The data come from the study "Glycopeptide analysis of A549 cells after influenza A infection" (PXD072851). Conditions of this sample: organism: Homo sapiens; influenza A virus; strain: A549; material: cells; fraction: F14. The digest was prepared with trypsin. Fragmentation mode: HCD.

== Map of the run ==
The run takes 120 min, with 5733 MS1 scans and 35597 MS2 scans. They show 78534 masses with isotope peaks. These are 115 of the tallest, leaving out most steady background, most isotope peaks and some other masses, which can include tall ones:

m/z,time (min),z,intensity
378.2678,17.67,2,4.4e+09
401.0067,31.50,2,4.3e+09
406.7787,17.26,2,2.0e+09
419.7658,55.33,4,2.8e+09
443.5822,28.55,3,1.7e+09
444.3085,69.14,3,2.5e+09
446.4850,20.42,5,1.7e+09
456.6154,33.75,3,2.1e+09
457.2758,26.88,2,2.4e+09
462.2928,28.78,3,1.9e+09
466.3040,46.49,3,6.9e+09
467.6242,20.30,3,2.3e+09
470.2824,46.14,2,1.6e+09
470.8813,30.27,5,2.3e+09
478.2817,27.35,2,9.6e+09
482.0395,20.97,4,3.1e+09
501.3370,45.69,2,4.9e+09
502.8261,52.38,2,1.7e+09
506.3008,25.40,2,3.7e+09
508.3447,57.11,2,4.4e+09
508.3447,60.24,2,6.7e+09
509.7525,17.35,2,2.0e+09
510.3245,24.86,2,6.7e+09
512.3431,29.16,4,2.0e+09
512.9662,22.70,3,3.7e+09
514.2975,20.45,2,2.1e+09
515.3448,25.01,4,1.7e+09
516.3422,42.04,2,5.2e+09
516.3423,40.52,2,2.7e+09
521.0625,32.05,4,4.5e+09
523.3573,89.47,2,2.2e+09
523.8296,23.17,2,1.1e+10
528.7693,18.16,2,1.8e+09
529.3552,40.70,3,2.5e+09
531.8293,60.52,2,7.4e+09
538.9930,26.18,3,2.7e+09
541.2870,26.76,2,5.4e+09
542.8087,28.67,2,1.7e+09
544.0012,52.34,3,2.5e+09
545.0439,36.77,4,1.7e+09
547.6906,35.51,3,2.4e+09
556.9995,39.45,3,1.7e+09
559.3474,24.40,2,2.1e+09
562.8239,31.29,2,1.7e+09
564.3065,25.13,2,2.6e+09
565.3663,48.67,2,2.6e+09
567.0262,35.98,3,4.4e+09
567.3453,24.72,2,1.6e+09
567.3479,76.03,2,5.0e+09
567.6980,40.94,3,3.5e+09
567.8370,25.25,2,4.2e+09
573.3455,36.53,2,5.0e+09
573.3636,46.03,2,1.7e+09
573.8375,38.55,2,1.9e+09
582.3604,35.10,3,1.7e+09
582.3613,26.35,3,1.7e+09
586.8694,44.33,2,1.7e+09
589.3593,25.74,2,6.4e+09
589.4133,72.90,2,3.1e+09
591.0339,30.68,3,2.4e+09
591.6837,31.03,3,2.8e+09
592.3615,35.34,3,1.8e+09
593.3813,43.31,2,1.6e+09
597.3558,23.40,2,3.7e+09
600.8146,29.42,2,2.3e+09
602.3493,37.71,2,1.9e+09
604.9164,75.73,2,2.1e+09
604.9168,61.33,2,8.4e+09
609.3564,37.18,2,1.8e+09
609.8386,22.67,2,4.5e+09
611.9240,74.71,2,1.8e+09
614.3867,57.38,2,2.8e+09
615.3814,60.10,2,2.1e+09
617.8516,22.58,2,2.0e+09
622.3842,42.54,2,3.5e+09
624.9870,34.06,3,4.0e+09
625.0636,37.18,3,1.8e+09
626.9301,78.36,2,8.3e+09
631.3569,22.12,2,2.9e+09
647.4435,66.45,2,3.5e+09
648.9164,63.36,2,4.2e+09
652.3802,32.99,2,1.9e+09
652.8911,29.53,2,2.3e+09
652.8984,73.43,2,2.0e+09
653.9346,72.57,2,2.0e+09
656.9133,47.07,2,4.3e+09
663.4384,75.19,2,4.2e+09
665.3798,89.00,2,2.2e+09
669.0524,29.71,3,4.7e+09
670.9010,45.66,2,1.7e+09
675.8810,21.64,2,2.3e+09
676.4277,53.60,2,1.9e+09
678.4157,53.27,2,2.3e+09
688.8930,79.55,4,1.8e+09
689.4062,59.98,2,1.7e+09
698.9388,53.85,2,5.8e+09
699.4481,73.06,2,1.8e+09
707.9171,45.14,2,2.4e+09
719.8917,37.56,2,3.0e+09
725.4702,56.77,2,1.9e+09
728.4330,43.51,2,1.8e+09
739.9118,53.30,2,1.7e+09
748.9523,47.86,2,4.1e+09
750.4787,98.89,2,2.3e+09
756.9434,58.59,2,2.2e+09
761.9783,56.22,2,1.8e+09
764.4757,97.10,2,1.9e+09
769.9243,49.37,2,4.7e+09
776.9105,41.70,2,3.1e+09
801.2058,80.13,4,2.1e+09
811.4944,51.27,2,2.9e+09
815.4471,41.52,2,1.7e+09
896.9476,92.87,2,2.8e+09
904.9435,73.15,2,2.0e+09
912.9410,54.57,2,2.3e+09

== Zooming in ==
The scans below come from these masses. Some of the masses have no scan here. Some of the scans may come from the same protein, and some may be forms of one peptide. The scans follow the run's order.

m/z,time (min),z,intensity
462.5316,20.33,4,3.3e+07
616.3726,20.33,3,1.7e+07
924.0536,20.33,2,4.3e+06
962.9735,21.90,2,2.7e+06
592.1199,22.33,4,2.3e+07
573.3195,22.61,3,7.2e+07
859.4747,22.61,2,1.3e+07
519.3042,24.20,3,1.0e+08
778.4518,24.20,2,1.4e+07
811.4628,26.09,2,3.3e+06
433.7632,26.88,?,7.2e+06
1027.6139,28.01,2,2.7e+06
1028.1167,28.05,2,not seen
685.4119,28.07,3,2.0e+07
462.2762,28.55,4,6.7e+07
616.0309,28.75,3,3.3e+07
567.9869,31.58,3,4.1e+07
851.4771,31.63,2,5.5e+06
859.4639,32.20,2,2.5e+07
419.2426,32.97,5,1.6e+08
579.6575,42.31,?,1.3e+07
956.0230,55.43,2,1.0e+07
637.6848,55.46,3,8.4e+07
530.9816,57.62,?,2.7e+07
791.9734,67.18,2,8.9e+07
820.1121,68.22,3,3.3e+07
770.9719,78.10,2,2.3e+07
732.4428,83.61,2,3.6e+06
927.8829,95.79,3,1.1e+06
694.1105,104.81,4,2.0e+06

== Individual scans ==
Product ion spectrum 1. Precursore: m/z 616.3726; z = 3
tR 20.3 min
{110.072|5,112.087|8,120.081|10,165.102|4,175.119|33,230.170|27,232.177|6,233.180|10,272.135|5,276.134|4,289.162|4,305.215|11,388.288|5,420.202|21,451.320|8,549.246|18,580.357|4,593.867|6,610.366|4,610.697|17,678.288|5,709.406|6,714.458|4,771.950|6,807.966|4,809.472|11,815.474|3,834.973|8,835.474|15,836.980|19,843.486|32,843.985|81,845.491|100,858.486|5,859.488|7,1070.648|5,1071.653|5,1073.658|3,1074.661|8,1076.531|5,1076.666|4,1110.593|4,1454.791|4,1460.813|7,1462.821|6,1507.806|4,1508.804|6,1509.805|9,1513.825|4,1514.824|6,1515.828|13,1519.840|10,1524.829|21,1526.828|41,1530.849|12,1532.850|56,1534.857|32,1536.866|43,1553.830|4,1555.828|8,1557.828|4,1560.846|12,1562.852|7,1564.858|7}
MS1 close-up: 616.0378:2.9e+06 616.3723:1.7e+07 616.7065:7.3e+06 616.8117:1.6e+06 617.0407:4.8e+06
Sequence: (+304.21)-K(+304.21)K(+304.21)EEMNR
How sure: good, 90%
Close rivals: -
Protein: DnaJ homolog subfamily C member 2 (DNAJC2, Q99543)
Peak assignments:
immonium R-NH3	112.087
y1	175.119
y2-NH3	272.135
y2	289.162
whole tag	305.215
y3	420.202
y4	549.246
precursor-H2O 3+	610.366
precursor-NH3 3+	610.697
y5	678.288
b4 2+	714.458
y6	1110.593

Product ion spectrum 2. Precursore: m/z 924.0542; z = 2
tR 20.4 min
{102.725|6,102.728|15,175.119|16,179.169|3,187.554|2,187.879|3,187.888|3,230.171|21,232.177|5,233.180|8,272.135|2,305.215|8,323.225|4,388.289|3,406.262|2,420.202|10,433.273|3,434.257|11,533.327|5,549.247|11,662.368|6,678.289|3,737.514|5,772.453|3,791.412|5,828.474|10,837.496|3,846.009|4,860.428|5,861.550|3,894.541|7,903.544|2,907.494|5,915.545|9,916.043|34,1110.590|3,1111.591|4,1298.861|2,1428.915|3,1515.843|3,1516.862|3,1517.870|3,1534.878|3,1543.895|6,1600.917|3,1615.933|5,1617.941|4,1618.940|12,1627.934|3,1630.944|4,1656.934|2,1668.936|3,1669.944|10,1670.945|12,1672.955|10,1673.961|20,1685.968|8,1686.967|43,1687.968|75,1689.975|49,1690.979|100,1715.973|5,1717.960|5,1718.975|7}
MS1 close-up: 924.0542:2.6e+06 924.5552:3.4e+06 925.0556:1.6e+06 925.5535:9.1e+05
The same neutral mass as scan 1, in a different charge state and at about the same time. Recurring here: scan 1's y1, y3, y4, y5 and y6.
Sequence: (+304.21)-K(+304.21)K(+304.21)EEMNR
How sure: good, 90%
Close rivals: -
Protein: DnaJ homolog subfamily C member 2 (DNAJC2, Q99543)
Peak assignments:
y1	175.119
y2-NH3	272.135
whole tag	305.215
y3	420.202
y4	549.247
y5	678.289
b1	737.514
precursor-NH3 2+	915.545
y6	1110.590
b3	1298.861

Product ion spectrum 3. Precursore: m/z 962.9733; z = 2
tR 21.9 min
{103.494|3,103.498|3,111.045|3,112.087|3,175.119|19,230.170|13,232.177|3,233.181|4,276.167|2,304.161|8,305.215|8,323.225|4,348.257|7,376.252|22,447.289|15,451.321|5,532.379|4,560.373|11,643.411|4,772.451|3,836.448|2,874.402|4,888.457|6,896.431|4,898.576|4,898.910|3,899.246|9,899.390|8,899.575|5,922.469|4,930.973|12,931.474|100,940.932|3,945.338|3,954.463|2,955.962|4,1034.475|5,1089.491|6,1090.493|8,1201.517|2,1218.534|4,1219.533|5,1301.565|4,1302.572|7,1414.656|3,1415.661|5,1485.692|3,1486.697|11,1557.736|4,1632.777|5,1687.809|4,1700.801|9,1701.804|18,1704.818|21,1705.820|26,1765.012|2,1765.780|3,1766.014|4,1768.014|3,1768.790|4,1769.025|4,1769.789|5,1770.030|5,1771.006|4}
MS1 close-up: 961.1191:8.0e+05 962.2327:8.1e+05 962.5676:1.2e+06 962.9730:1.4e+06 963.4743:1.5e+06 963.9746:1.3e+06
Sequence: (+304.21)-AALM(+15.99)ESQGQQQEER
How sure: firm, 99%
Close rivals: -
Protein: Nuclear mitotic apparatus protein 1 (NUMA1, Q14980)
Peak assignments:
immonium R-NH3	112.087
y1	175.119
y2	304.161
whole tag	305.215
a1	348.257
b1	376.252
b2	447.289
a3	532.379
b3	560.373
b4-CH4SO	643.411
b5-CH4SO	772.451
b5	836.448
y7	874.402
precursor-CH4SO 2+	930.973
precursor-NH3 2+	954.463
y9	1089.491
y9 M+1	1090.493
y10-NH3	1201.517
y10	1218.534
y10 M+1	1219.533
y11-CH4SO	1301.565
y12-CH4SO	1414.656
y13-CH4SO	1485.692

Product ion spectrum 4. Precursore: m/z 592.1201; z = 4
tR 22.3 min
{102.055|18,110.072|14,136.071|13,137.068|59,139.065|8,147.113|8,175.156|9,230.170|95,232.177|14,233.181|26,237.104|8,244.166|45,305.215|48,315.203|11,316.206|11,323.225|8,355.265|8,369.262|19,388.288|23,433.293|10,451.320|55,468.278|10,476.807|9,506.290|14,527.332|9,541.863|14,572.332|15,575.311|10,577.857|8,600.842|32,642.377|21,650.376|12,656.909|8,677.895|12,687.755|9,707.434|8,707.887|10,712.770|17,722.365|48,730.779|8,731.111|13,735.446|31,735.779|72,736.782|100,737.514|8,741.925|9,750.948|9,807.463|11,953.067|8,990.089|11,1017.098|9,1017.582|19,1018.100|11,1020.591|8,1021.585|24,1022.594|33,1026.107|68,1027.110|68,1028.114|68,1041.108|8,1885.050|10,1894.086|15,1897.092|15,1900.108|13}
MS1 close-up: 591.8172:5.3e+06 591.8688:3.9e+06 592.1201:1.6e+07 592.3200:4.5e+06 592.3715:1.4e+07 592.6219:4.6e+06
Sequence: (+304.21)-K(+304.21)QSTTEAQK(+304.21)K(+304.21)
How sure: good, 90%
Close rivals: -
Protein: Nuclear mitotic apparatus protein 1 (NUMA1, Q14980)
Peak assignments:
immonium E	102.055
whole tag	305.215
b1 2+	369.262
b2 2+	433.293
y1	451.320
b3 2+	476.807
b4 2+	527.332
y4 2+	541.863
b5 2+	577.857
b6 2+	642.377
y6 2+	656.909
b7 2+	677.895
y7 2+	707.434
b1	737.514
b8 2+	741.925
y8 2+	750.948

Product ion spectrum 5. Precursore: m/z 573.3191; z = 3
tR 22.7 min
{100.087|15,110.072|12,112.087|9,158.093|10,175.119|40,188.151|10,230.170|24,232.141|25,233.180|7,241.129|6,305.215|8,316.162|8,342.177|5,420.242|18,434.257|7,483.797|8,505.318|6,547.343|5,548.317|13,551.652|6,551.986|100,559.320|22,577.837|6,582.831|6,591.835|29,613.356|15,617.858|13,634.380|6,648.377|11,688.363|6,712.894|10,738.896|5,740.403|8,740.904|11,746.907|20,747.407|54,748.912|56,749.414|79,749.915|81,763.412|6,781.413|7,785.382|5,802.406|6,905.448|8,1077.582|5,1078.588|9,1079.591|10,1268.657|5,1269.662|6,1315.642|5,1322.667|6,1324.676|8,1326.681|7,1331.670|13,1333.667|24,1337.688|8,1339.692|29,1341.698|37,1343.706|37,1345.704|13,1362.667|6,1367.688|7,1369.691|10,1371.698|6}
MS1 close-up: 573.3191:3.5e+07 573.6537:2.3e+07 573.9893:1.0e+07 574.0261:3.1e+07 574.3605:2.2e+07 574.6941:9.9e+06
Sequence: (+304.21)-DK(+304.21)NESLTM(+15.99)R
How sure: good, 90%
Close rivals: -
Protein: Nuclear mitotic apparatus protein 1 (NUMA1, Q14980)
Peak assignments:
immonium R-NH3	112.087
y1-NH3	158.093
y1	175.119
whole tag	305.215
b1	420.242
b3 2+	483.797
b4 2+	548.317
precursor-CH4SO 3+	551.986
y5-CH4SO	559.320
b5-H2O 2+	582.831
b5 2+	591.835
b6 2+	648.377
y6-CH4SO	688.363
b8-H2O 2+	763.412
y7-CH4SO	802.406

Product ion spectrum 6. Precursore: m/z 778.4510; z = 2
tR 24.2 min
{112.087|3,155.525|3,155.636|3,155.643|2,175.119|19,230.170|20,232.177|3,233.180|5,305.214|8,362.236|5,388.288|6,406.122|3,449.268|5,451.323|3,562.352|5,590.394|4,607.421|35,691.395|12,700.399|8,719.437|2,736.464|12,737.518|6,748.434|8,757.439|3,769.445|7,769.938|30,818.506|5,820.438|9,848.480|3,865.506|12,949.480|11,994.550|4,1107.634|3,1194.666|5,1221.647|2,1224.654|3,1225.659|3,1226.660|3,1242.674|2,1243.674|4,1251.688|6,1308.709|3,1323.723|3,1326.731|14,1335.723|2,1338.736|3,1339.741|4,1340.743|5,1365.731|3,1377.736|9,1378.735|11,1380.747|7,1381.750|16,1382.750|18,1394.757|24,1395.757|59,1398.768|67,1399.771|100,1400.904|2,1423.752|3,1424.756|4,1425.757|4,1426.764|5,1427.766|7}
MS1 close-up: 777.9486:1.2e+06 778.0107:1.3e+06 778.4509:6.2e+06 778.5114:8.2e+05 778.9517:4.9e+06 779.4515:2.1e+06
Sequence: (+304.21)-GSLEEEK(+304.21)R
How sure: firm, 99%
Close rivals: -
Protein: Nuclear mitotic apparatus protein 1 (NUMA1, Q14980)
Peak assignments:
immonium R-NH3	112.087
y1	175.119
whole tag	305.214
b1	362.236
b2	449.268
b3	562.352
y2-NH3	590.394
y2	607.421
b4	691.395
y3-NH3	719.437
y3	736.464
precursor-H2O 2+	769.445
precursor-NH3 2+	769.938
b5	820.438
y4-NH3	848.480
y4	865.506
b6	949.480
y5	994.550
y6	1107.634
y7	1194.666

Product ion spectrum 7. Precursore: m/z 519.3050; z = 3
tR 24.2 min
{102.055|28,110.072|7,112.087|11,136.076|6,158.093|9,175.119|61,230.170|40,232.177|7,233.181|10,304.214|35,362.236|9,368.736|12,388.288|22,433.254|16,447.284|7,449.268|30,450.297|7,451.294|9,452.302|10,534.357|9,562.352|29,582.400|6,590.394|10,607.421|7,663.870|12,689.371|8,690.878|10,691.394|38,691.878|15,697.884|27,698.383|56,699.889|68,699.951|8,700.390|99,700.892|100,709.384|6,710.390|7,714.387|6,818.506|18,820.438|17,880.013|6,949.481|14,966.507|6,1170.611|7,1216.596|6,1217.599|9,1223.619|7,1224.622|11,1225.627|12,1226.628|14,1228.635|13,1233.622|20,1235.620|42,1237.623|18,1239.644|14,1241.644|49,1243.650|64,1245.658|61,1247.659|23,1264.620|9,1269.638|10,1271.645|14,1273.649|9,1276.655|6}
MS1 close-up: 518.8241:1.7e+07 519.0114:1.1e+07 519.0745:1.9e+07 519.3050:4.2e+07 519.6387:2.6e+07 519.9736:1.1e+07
Same neutral mass as scan 6, in a different charge state and at about the same time. The peaks in common include that scan's b1, b2, b3, b4, b5, b6, y1 and y2.
Sequence: (+304.21)-GSLEEEK(+304.21)R
How sure: firm, 99%
Close rivals: -
Protein: Nuclear mitotic apparatus protein 1 (NUMA1, Q14980)
Peak assignments:
immonium E	102.055
immonium R-NH3	112.087
y1-NH3	158.093
y1	175.119
y2 2+	304.214
b1	362.236
y3 2+	368.736
y4 2+	433.254
b2	449.268
a3	534.357
b3	562.352
y2-NH3	590.394
y2	607.421
b4	691.394
b5	820.438
b6	949.481

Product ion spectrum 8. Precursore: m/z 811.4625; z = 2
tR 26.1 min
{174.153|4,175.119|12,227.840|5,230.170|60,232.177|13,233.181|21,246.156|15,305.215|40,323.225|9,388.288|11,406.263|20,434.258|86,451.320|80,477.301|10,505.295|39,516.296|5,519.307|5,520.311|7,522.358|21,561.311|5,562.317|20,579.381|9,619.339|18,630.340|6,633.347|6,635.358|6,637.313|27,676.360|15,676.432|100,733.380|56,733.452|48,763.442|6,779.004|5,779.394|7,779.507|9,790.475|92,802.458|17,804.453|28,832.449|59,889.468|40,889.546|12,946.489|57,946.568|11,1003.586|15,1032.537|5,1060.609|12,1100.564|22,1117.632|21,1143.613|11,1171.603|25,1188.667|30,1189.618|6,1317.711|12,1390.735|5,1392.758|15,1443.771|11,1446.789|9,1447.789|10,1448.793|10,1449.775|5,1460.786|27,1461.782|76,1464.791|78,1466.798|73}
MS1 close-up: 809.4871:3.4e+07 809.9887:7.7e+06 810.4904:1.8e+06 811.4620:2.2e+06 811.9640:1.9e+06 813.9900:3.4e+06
Sequence: (+304.21)-EAGGGGVGGPGAK(+304.21)
How sure: firm, 99%
Close rivals: -
Protein: SERPINE1 mRNA-binding protein 1 (SERBP1, Q8NC51)
Peak assignments:
whole tag	305.215
a1	406.263
b1	434.258
y1	451.320
a2	477.301
b2	505.295
y2	522.358
b3	562.317
y3	579.381
b4	619.339
b5	676.360
y4	676.432
b6	733.380
y5	733.452
y6	790.475
precursor-H2O 2+	802.458
a7	804.453
b7	832.449
b8	889.468
y7	889.546
b9	946.489
y8	946.568
y9	1003.586
y10	1060.609
b11	1100.564
y11	1117.632
a12	1143.613
b12	1171.603
y12	1188.667

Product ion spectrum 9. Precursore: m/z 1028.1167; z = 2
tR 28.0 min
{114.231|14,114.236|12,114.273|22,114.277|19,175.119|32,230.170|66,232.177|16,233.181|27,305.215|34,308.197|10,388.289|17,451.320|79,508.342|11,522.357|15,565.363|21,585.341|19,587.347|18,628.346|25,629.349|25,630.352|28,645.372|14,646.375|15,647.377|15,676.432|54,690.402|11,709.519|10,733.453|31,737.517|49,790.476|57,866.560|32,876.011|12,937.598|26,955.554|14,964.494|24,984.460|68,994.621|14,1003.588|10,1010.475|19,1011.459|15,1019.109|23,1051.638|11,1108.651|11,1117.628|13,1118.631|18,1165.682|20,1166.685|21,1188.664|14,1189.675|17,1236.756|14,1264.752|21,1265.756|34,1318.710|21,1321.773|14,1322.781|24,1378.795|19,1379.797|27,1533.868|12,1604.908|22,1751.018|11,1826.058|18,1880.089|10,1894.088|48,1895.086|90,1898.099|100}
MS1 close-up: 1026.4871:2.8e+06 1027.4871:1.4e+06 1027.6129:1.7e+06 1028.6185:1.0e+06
Sequence: (+304.21)-K(+304.21)EAGGGGVGGPGAK(+304.21) as its M+1 isotope
How sure: firm, 99%
Close rivals: -
Protein: SERPINE1 mRNA-binding protein 1 (SERBP1, Q8NC51)
Peak assignments:
whole tag	305.215
y1	451.320
y2	522.357
y4	676.432
a1	709.519
y5	733.453
b1	737.517
y6	790.476
b2	866.560
b3	937.598
b4	994.621
y9	1003.588
precursor-NH3 2+	1019.109
b5	1051.638
b6	1108.651
y11	1117.628
y11 M+1	1118.631
b7	1165.682
b7 M+1	1166.685
y12	1188.664
y12 M+1	1189.675
a8	1236.756
b8	1264.752
b8 M+1	1265.756
b9	1321.773
b9 M+1	1322.781
b10	1378.795
b10 M+1	1379.797

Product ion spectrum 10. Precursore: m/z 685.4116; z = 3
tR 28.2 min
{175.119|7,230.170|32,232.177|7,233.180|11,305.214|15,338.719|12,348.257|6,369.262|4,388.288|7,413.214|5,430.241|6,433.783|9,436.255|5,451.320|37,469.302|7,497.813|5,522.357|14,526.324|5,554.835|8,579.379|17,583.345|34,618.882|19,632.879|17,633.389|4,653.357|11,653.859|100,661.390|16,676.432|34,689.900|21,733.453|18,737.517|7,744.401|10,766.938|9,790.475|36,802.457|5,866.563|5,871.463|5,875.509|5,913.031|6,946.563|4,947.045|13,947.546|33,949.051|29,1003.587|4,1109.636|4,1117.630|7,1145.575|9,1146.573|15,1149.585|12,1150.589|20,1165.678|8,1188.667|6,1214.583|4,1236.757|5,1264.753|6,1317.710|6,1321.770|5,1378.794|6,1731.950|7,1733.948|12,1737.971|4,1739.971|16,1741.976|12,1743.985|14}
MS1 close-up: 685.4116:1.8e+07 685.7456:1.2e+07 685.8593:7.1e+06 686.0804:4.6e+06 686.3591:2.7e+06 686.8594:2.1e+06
Compared with scan 8, this peptide measures about 432.30 Da heavier. Shared peaks include scan 8's y3, y4, y5, y6, y8, y9, y11 and y12. Shifted by that mass: scan 8's b1 to 866.563 (b2 here), b6 to 1165.678 (b7 here), b7 to 1264.753 (b8 here), b8 to 1321.770 (b9 here), b9 to 1378.794 (b10 here).
Sequence: (+304.21)-K(+304.21)EAGGGGVGGPGAK(+304.21)
How sure: firm, 99%
Close rivals: -
Protein: SERPINE1 mRNA-binding protein 1 (SERBP1, Q8NC51)
Peak assignments:
whole tag	305.214
y4 2+	338.719
b1 2+	369.262
b2 2+	433.783
y1	451.320
b3 2+	469.302
b4 2+	497.813
y2	522.357
b5 2+	526.324
b6 2+	554.835
y3	579.379
b7 2+	583.345
b8 2+	632.879
b9 2+	661.390
y4	676.432
b10 2+	689.900
y5	733.453
b1	737.517
b12 2+	766.938
y6	790.475
b13 2+	802.457
b2	866.563
y8	946.563
y9	1003.587
y11	1117.630
b7	1165.678
y12	1188.667
a8	1236.757
b8	1264.753
y13	1317.710
b9	1321.770
b10	1378.794

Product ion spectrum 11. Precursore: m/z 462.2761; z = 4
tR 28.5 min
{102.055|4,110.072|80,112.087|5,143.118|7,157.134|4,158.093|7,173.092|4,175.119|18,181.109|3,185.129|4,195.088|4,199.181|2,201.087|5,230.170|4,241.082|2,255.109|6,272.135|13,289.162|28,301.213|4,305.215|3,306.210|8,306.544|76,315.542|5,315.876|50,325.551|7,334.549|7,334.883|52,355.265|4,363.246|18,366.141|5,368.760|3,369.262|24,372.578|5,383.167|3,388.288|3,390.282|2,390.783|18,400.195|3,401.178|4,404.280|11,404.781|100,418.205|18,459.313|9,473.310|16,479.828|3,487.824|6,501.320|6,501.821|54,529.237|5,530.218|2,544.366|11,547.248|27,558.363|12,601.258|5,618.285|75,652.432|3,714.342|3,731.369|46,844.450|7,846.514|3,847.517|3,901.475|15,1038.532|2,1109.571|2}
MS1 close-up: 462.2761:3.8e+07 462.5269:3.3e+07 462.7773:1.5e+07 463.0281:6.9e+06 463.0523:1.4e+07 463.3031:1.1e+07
Sequence: (+304.21)-K(+304.21)AHGLLAEENR
How sure: firm, 99%
Close rivals: -
Protein: Nuclear mitotic apparatus protein 1 (NUMA1, Q14980)
Peak assignments:
immonium E	102.055
immonium H	110.072
immonium R-NH3	112.087
int. LA-CO	157.134
y1-NH3	158.093
int. AE-CO	173.092
y1	175.119
int. LA	185.129
int. HG	195.088
int. AE	201.087
y2-NH3	272.135
y2	289.162
whole tag	305.215
b3 3+	315.876
b4 3+	334.883
b1 2+	369.262
b5 3+	372.578
y3-H2O	400.195
y3-NH3	401.178
b2 2+	404.781
y3	418.205
b3 2+	473.310
b4 2+	501.821
y4-H2O	529.237
y4-NH3	530.218
y4	547.248
b5 2+	558.363
y5-NH3	601.258
y5	618.285
y6-NH3	714.342
y6	731.369
y7	844.450
y8	901.475
y9	1038.532
y10	1109.571

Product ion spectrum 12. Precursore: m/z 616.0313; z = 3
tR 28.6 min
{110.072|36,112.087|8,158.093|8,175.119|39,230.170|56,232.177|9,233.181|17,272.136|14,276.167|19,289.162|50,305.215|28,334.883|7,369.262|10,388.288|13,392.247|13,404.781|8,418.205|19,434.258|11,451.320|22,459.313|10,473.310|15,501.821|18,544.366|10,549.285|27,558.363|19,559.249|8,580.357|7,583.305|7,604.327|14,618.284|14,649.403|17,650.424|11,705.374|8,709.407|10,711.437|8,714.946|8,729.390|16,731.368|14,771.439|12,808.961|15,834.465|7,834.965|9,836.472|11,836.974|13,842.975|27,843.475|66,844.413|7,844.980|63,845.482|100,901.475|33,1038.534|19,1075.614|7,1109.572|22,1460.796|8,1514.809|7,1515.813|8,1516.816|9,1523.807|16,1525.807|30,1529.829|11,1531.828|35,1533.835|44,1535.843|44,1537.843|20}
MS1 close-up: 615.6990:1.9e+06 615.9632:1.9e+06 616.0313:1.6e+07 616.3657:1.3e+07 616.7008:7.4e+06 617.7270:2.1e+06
Same neutral mass as scan 11, at another charge and at about the same time. The peaks in common include that scan's y1, y2, y3, y5, y6, y8, y9 and y10.
Sequence: (+304.21)-K(+304.21)AHGLLAEENR
How sure: firm, 99%
Close rivals: -
Protein: Nuclear mitotic apparatus protein 1 (NUMA1, Q14980)
Peak assignments:
immonium H	110.072
immonium R-NH3	112.087
y1-NH3	158.093
y1	175.119
y2-NH3	272.136
y2	289.162
whole tag	305.215
b1 2+	369.262
b2 2+	404.781
y3	418.205
b3 2+	473.310
b4 2+	501.821
b5 2+	558.363
y5	618.284
b7 2+	650.424
b8 2+	714.946
y6	731.368
y8	901.475
y9	1038.534
y10	1109.572

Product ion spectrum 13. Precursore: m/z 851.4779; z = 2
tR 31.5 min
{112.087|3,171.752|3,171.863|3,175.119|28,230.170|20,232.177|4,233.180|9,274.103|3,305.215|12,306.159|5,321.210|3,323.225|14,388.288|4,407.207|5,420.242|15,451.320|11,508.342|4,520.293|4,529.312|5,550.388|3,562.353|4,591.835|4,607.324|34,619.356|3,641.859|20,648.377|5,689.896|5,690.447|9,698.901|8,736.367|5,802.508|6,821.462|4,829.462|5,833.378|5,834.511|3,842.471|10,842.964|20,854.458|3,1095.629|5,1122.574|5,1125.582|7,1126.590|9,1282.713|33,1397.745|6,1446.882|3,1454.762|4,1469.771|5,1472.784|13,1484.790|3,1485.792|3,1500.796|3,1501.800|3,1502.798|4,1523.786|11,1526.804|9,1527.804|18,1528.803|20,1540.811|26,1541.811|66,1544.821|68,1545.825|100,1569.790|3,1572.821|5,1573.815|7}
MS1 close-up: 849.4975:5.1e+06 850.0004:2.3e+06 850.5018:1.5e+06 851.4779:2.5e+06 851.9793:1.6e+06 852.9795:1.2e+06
Relative to scan 5, the neutral mass is about 15.99 Da lighter. Shared peaks include that scan's b1, b5 2+, b6 2+ and y1.
Sequence: (+304.21)-DK(+304.21)NESLTMR
How sure: firm, 99%
Close rivals: -
Protein: Nuclear mitotic apparatus protein 1 (NUMA1, Q14980)
Peak assignments:
immonium R-NH3	112.087
y1	175.119
whole tag	305.215
y2	306.159
y3	407.207
b1	420.242
y4	520.293
b5 2+	591.835
y5	607.324
y8 2+	641.859
b6 2+	648.377
b7-H2O 2+	689.896
b7 2+	698.901
y6	736.367
y7-NH3	833.378
precursor-H2O 2+	842.471
precursor-NH3 2+	842.964
b4	1095.629
y8	1282.713

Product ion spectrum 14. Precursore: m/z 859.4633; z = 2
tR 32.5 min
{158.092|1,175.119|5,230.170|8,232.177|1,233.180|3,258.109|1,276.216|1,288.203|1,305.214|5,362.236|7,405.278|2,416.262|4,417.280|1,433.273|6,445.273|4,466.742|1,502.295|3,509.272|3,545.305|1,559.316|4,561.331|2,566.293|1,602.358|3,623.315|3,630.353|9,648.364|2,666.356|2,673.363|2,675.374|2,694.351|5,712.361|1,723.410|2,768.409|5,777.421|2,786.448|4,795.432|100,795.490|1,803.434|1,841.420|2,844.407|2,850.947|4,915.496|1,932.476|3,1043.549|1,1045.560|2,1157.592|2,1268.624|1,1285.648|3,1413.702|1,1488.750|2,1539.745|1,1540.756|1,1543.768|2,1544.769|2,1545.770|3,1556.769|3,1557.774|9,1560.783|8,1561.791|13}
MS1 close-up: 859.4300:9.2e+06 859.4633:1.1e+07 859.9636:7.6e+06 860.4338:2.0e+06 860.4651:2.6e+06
Sequence: (+304.21)-QQNQELQEQLR
How sure: firm, 99%
Close rivals: -
Protein: Nuclear mitotic apparatus protein 1 (NUMA1, Q14980)
Peak assignments:
y1-NH3	158.092
y1	175.119
y2	288.203
whole tag	305.214
a1	405.278
y3	416.262
b1	433.273
y4	545.305
b2	561.331
y5	673.363
b3	675.374
y6	786.448
b4	803.434
precursor-NH3 2+	850.947
y7	915.496
b5	932.476
y8	1043.549
b6	1045.560
y9	1157.592
y10-NH3	1268.624
y10	1285.648
b9-NH3	1413.702

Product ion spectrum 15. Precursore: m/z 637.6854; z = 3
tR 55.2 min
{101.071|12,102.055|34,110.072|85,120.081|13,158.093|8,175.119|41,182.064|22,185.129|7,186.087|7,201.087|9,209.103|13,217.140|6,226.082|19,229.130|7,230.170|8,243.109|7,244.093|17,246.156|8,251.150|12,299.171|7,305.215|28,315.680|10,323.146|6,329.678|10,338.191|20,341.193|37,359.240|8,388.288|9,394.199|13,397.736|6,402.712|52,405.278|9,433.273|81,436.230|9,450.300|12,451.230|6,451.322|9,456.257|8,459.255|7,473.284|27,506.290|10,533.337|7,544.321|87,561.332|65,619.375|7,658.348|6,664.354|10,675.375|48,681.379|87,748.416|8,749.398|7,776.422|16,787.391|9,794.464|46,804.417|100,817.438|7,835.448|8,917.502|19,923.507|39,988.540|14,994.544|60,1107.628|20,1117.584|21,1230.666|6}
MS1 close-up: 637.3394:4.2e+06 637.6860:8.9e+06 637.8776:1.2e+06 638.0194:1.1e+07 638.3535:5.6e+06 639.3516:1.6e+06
Sequence: (+304.21)-QQNELAELHANLAR
How sure: firm, 99%
Close rivals: -
Protein: Nuclear mitotic apparatus protein 1 (NUMA1, Q14980)
Peak assignments:
immonium Q	101.071
immonium E	102.055
immonium H	110.072
y1-NH3	158.093
y1	175.119
int. LA	185.129
int. AN	186.087
int. AE	201.087
int. HA	209.103
int. NE-H2O	226.082
y2-NH3	229.130
int. QN	243.109
int. NE	244.093
y2	246.156
int. LH	251.150
int. ANL	299.171
whole tag	305.215
int. HAN	323.146
y6 2+	341.193
y3	359.240
y7 2+	397.736
a1	405.278
b1	433.273
int. LHAN	436.230
int. AELH	451.230
y4-NH3	456.257
y4	473.284
a2	533.337
y5	544.321
b2	561.332
b3-NH3	658.348
y6-NH3	664.354
b3	675.375
y6	681.379
a4	776.422
b4-NH3	787.391
y7	794.464
b4	804.417
b5	917.502
y8	923.507
b6	988.540
y9	994.544
y10	1107.628
b7	1117.584
b8	1230.666

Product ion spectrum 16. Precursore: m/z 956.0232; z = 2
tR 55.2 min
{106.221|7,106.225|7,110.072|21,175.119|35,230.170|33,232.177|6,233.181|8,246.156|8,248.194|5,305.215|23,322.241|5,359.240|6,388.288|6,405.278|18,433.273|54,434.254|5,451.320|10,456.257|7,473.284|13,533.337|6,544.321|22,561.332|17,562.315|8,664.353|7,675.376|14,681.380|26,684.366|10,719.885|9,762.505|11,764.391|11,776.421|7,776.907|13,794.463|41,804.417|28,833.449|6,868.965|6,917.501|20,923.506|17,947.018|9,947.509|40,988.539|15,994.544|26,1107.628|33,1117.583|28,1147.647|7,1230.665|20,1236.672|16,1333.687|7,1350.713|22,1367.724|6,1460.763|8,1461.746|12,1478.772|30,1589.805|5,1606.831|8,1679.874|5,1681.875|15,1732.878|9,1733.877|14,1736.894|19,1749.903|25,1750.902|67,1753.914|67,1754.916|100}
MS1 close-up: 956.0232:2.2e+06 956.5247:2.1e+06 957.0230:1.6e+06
Same neutral mass as scan 15, in a different charge state and at about the same time. The peaks in common include that scan's y3, y4, y5, y6, y7, y8, y9 and y10.
Sequence: (+304.21)-QQNELAELHANLAR
How sure: firm, 99%
Close rivals: -
Protein: Nuclear mitotic apparatus protein 1 (NUMA1, Q14980)
Peak assignments:
immonium H	110.072
y1	175.119
y2	246.156
whole tag	305.215
y3	359.240
a1	405.278
b1	433.273
y4-NH3	456.257
y4	473.284
a2	533.337
y5	544.321
b2	561.332
y6-NH3	664.353
b3	675.376
y6	681.380
b9 2+	684.366
b10 2+	719.885
a4	776.421
b11 2+	776.907
y7	794.463
b4	804.417
b12 2+	833.449
b13 2+	868.965
b5	917.501
y8	923.506
precursor-H2O 2+	947.018
precursor-NH3 2+	947.509
b6	988.539
y9	994.544
y10	1107.628
b7	1117.583
b8	1230.665
y11	1236.672
y12-NH3	1333.687
y12	1350.713
b9	1367.724
y13-H2O	1460.763
y13-NH3	1461.746
y13	1478.772

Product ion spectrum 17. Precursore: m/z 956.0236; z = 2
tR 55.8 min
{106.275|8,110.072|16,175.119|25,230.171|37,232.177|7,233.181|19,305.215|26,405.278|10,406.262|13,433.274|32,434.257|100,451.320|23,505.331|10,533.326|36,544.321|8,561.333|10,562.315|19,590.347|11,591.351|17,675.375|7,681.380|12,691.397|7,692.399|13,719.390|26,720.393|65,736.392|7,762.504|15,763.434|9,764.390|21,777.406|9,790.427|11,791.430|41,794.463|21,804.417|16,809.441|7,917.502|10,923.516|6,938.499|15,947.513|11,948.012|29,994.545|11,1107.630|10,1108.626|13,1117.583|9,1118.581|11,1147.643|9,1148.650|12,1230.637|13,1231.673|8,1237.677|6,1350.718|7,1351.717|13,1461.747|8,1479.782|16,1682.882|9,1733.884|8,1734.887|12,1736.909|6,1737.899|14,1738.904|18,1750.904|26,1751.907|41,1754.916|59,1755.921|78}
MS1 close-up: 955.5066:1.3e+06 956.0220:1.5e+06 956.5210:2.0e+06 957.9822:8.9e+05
The same precursor as scan 16. The peaks in common include scan 16's b7, y1, y5, y6, y7, y9, y10 and y12.
Sequence: (+304.21)-QQNELAELHANLAR
How sure: firm, 99%
Close rivals: -
Protein: Nuclear mitotic apparatus protein 1 (NUMA1, Q14980)
Peak assignments:
immonium H	110.072
y1	175.119
whole tag	305.215
a1	405.278
b1	433.274
y5	544.321
b2	561.333
b3	675.375
y6	681.380
y7	794.463
b4	804.417
b5	917.502
precursor-NH3 2+	947.513
y9	994.545
y10	1107.630
y10 M+1	1108.626
b7	1117.583
b7 M+1	1118.581
y12	1350.718
y13-NH3	1461.747

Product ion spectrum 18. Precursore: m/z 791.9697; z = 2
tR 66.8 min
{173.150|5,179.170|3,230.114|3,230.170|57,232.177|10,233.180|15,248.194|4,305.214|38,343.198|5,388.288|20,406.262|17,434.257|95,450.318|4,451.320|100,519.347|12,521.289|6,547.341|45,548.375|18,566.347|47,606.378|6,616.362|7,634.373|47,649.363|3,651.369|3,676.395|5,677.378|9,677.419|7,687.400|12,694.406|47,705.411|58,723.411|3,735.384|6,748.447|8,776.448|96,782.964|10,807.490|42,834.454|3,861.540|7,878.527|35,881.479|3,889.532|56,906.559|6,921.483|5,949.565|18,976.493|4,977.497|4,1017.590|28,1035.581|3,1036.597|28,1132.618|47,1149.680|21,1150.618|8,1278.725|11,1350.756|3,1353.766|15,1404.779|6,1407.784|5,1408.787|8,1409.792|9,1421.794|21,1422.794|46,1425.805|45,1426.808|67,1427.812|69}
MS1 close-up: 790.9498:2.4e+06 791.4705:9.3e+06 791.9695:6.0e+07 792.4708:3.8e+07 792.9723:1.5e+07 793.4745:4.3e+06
Sequence: (+304.21)-ELSAALQDK(+304.21)
How sure: firm, 99%
Close rivals: -
Protein: Nuclear mitotic apparatus protein 1 (NUMA1, Q14980)
Peak assignments:
int. SAA	230.114
whole tag	305.214
int. LSAA	343.198
a1	406.262
b1	434.257
y1	451.320
a2	519.347
b2	547.341
y2	566.347
a3	606.378
b3-H2O	616.362
b3	634.373
y3-H2O	676.395
y3-NH3	677.378
a4	677.419
b4-H2O	687.400
y3	694.406
b4	705.411
b5	776.448
precursor-H2O 2+	782.964
y4	807.490
a6	861.540
y5	878.527
b6	889.532
y6	949.565
b7	1017.590
y7	1036.597
b8	1132.618
y8	1149.680

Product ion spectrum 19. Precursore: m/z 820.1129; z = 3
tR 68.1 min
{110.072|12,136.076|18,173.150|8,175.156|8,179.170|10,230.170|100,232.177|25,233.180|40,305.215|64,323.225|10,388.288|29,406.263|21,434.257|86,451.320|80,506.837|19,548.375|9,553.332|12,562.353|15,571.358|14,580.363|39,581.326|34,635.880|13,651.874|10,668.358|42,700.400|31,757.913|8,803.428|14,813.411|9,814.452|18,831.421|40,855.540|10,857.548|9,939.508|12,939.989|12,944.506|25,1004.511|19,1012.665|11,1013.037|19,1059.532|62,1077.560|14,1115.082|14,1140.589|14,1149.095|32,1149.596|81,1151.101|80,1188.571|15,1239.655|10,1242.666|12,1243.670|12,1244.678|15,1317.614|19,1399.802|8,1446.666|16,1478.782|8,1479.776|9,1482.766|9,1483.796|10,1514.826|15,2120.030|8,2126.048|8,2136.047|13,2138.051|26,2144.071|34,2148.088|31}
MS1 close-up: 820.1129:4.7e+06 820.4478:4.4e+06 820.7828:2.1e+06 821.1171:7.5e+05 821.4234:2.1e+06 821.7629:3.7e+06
Sequence: (+304.21)-EFSYLDEEEK(+304.21)EK(+304.21)
How sure: firm, 99%
Close rivals: -
Protein: DnaJ homolog subfamily C member 2 (DNAJC2, Q99543)
Peak assignments:
immonium Y	136.076
whole tag	305.215
a1	406.263
b1	434.257
y1	451.320
y3 2+	506.837
a2	553.332
y2-H2O	562.353
y4 2+	571.358
y2	580.363
b2	581.326
y5 2+	635.880
b3	668.358
y6 2+	700.400
y7 2+	757.913
a4	803.428
b4-H2O	813.411
y8 2+	814.452
b4	831.421
y10 2+	939.508
b10 2+	939.989
b5	944.506
b11 2+	1004.511
y3	1012.665
y11 2+	1013.037
b6	1059.532
b7	1188.571
b8	1317.614
y6	1399.802
b9	1446.666
y7	1514.826

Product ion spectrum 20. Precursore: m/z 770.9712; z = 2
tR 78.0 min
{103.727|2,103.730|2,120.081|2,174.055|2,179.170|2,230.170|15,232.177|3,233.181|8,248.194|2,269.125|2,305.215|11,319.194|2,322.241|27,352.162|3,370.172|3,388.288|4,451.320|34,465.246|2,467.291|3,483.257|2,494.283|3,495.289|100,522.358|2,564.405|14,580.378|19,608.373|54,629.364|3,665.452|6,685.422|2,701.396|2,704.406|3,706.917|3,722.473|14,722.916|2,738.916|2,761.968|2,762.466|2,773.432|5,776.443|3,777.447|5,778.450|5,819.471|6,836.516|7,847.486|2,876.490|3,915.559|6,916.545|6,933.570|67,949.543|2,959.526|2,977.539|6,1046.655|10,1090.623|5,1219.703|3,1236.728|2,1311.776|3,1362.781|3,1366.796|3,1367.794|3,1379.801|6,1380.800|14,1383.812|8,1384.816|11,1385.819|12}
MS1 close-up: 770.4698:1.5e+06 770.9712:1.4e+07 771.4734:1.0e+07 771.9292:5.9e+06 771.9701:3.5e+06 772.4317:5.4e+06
Sequence: (+304.21)-W(+3.99)LPNGTLK(+304.21)
How sure: good, 90%
Close rivals: -
Protein: Long-chain-fatty-acid--CoA ligase 1 (ACSL1, P33121) (or a close relative)
Peak assignments:
int. PNG	269.125
whole tag	305.215
int. PNGT	370.172
y1	451.320
y6 2+	467.291
int. PNGTL	483.257
b1	495.289
y2	564.405
a2	580.378
b2	608.373
y3	665.452
y4	722.473
precursor-H2O 2+	761.968
precursor-H2O 2+ M+1	762.466
b4	819.471
y5	836.516
b5	876.490
y6-H2O	915.559
y6-NH3	916.545
y6	933.570
a6	949.543
b6-H2O	959.526
b6	977.539
y7	1046.655
b7	1090.623

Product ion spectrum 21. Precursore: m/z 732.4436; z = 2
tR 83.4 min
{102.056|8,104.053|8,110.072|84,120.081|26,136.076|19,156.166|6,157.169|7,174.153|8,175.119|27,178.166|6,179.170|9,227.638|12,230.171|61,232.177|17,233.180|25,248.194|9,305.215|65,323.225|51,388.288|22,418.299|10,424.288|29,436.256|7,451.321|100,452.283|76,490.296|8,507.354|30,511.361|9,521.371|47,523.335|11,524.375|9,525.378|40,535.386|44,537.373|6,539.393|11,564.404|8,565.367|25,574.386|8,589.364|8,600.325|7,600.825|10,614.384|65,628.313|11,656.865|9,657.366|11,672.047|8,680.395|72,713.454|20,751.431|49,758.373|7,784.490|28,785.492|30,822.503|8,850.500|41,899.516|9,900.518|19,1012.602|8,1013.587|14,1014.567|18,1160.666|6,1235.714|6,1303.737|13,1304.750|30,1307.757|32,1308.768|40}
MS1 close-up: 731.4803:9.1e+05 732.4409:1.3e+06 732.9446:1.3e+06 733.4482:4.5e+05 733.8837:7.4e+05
Sequence: (+304.21)-FIDAVYK(+304.21)
How sure: firm, 99%
Close rivals: -
Protein: Centrosomal protein of 44 kDa (CEP44, Q9C0F1)
Peak assignments:
immonium F	120.081
immonium Y	136.076
whole tag	305.215
a1	424.288
y1	451.321
b1	452.283
a2	537.373
b2	565.367
y2	614.384
b3	680.395
y3	713.454
b4	751.431
y4	784.490
a5	822.503
b5	850.500
y5	899.516
y6	1012.602

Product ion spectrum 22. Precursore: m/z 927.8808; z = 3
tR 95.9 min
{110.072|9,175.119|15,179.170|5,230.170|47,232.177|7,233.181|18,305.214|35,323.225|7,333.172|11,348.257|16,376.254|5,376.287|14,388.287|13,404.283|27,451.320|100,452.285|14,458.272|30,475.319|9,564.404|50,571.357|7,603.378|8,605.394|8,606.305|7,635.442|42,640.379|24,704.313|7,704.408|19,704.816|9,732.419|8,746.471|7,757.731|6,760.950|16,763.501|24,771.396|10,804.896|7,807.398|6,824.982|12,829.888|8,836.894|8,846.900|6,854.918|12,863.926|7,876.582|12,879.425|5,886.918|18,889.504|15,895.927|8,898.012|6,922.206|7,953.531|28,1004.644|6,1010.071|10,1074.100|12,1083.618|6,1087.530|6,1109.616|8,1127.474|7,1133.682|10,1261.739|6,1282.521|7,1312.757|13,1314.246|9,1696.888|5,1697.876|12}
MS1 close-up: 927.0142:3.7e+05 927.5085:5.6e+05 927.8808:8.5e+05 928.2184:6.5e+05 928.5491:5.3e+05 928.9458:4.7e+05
Sequence: (+304.21)-VAQEK(+304.21)DQLQEQLQALK(+304.21)
How sure: firm, 99%
Close rivals: -
Protein: Nuclear mitotic apparatus protein 1 (NUMA1, Q14980)
Peak assignments:
whole tag	305.214
a1	376.287
b1	404.283
y1	451.320
b2	475.319
y2	564.404
b3	603.378
y3	635.442
b6 2+	640.379
b7 2+	704.408
b4	732.419
y4-NH3	746.471
b8 2+	760.950
y4	763.501
b9 2+	824.982
y5	876.582
b10 2+	889.504
precursor-NH3 3+	922.206
b11 2+	953.531
y6	1004.644
b12 2+	1010.071
b13 2+	1074.100
b14 2+	1109.616
y7	1133.682
y8	1261.739

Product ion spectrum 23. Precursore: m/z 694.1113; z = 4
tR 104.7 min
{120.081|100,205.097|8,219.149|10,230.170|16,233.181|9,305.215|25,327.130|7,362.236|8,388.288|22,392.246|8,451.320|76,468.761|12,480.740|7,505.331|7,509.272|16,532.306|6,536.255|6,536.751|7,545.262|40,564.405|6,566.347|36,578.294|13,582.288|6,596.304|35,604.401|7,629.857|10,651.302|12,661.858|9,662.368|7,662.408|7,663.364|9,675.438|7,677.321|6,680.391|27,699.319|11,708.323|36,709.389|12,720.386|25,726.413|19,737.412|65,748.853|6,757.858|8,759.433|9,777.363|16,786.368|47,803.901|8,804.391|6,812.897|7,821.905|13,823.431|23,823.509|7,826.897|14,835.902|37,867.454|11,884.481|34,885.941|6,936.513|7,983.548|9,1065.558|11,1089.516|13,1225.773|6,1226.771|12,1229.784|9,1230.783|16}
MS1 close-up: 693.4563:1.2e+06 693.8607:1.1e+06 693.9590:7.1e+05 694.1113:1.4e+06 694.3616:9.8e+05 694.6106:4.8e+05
Sequence: unassigned

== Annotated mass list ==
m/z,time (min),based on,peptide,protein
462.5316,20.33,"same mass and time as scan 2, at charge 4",(+304.21)-K(+304.21)K(+304.21)EEMNR,DNAJC2
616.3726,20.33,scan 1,(+304.21)-K(+304.21)K(+304.21)EEMNR,DNAJC2
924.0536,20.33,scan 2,(+304.21)-K(+304.21)K(+304.21)EEMNR,DNAJC2
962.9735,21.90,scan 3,(+304.21)-AALM(+15.99)ESQGQQQEER,NUMA1
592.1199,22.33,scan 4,(+304.21)-K(+304.21)QSTTEAQK(+304.21)K(+304.21),NUMA1
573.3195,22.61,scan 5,(+304.21)-DK(+304.21)NESLTM(+15.99)R,NUMA1
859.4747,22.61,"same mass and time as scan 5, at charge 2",(+304.21)-DK(+304.21)NESLTM(+15.99)R,NUMA1
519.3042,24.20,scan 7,(+304.21)-GSLEEEK(+304.21)R,NUMA1
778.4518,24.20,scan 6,(+304.21)-GSLEEEK(+304.21)R,NUMA1
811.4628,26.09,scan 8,(+304.21)-EAGGGGVGGPGAK(+304.21),SERBP1
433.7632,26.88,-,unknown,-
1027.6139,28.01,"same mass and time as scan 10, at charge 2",(+304.21)-K(+304.21)EAGGGGVGGPGAK(+304.21),SERBP1
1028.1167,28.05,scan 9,(+304.21)-K(+304.21)EAGGGGVGGPGAK(+304.21) as its M+1 isotope,SERBP1
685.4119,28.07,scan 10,(+304.21)-K(+304.21)EAGGGGVGGPGAK(+304.21),SERBP1
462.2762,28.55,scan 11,(+304.21)-K(+304.21)AHGLLAEENR,NUMA1
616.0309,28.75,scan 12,(+304.21)-K(+304.21)AHGLLAEENR,NUMA1
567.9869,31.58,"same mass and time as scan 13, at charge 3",(+304.21)-DK(+304.21)NESLTMR,NUMA1
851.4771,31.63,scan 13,(+304.21)-DK(+304.21)NESLTMR,NUMA1
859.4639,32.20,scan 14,(+304.21)-QQNQELQEQLR,NUMA1
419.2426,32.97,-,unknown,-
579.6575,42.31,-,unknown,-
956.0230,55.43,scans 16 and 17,(+304.21)-QQNELAELHANLAR,NUMA1
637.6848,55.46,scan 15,(+304.21)-QQNELAELHANLAR,NUMA1
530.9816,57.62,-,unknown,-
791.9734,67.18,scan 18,(+304.21)-ELSAALQDK(+304.21),NUMA1
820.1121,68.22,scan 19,(+304.21)-EFSYLDEEEK(+304.21)EK(+304.21),DNAJC2
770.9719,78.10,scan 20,(+304.21)-W(+3.99)LPNGTLK(+304.21),ACSL1 (or a close relative)
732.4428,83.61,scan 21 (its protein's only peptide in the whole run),(+304.21)-FIDAVYK(+304.21),CEP44 (rests on one peptide)
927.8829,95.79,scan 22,(+304.21)-VAQEK(+304.21)DQLQEQLQALK(+304.21),NUMA1
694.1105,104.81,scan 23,unknown,-

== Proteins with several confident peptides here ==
- Scans 1, 2 and 19: 2 peptides of DnaJ homolog subfamily C member 2 (DNAJC2, Q99543). These scans cover residues 226-237 and 259-265 of its 621 residues.
- Scans 3, 4, 5, 6, 7, 11, 12, 13, 14, 15, 16, 17, 18 and 22: 9 peptides of Nuclear mitotic apparatus protein 1 (NUMA1, Q14980). These scans cover residues 283-291, 365-373, 693-708, 716-723, 870-883, 986-999, 1442-1452, 1626-1636 and 2024-2033 of its 2115 residues.
- Scans 8, 9 and 10: 2 peptides of SERPINE1 mRNA-binding protein 1 (SERBP1, Q8NC51). These scans cover residues 39-52 of its 408 residues.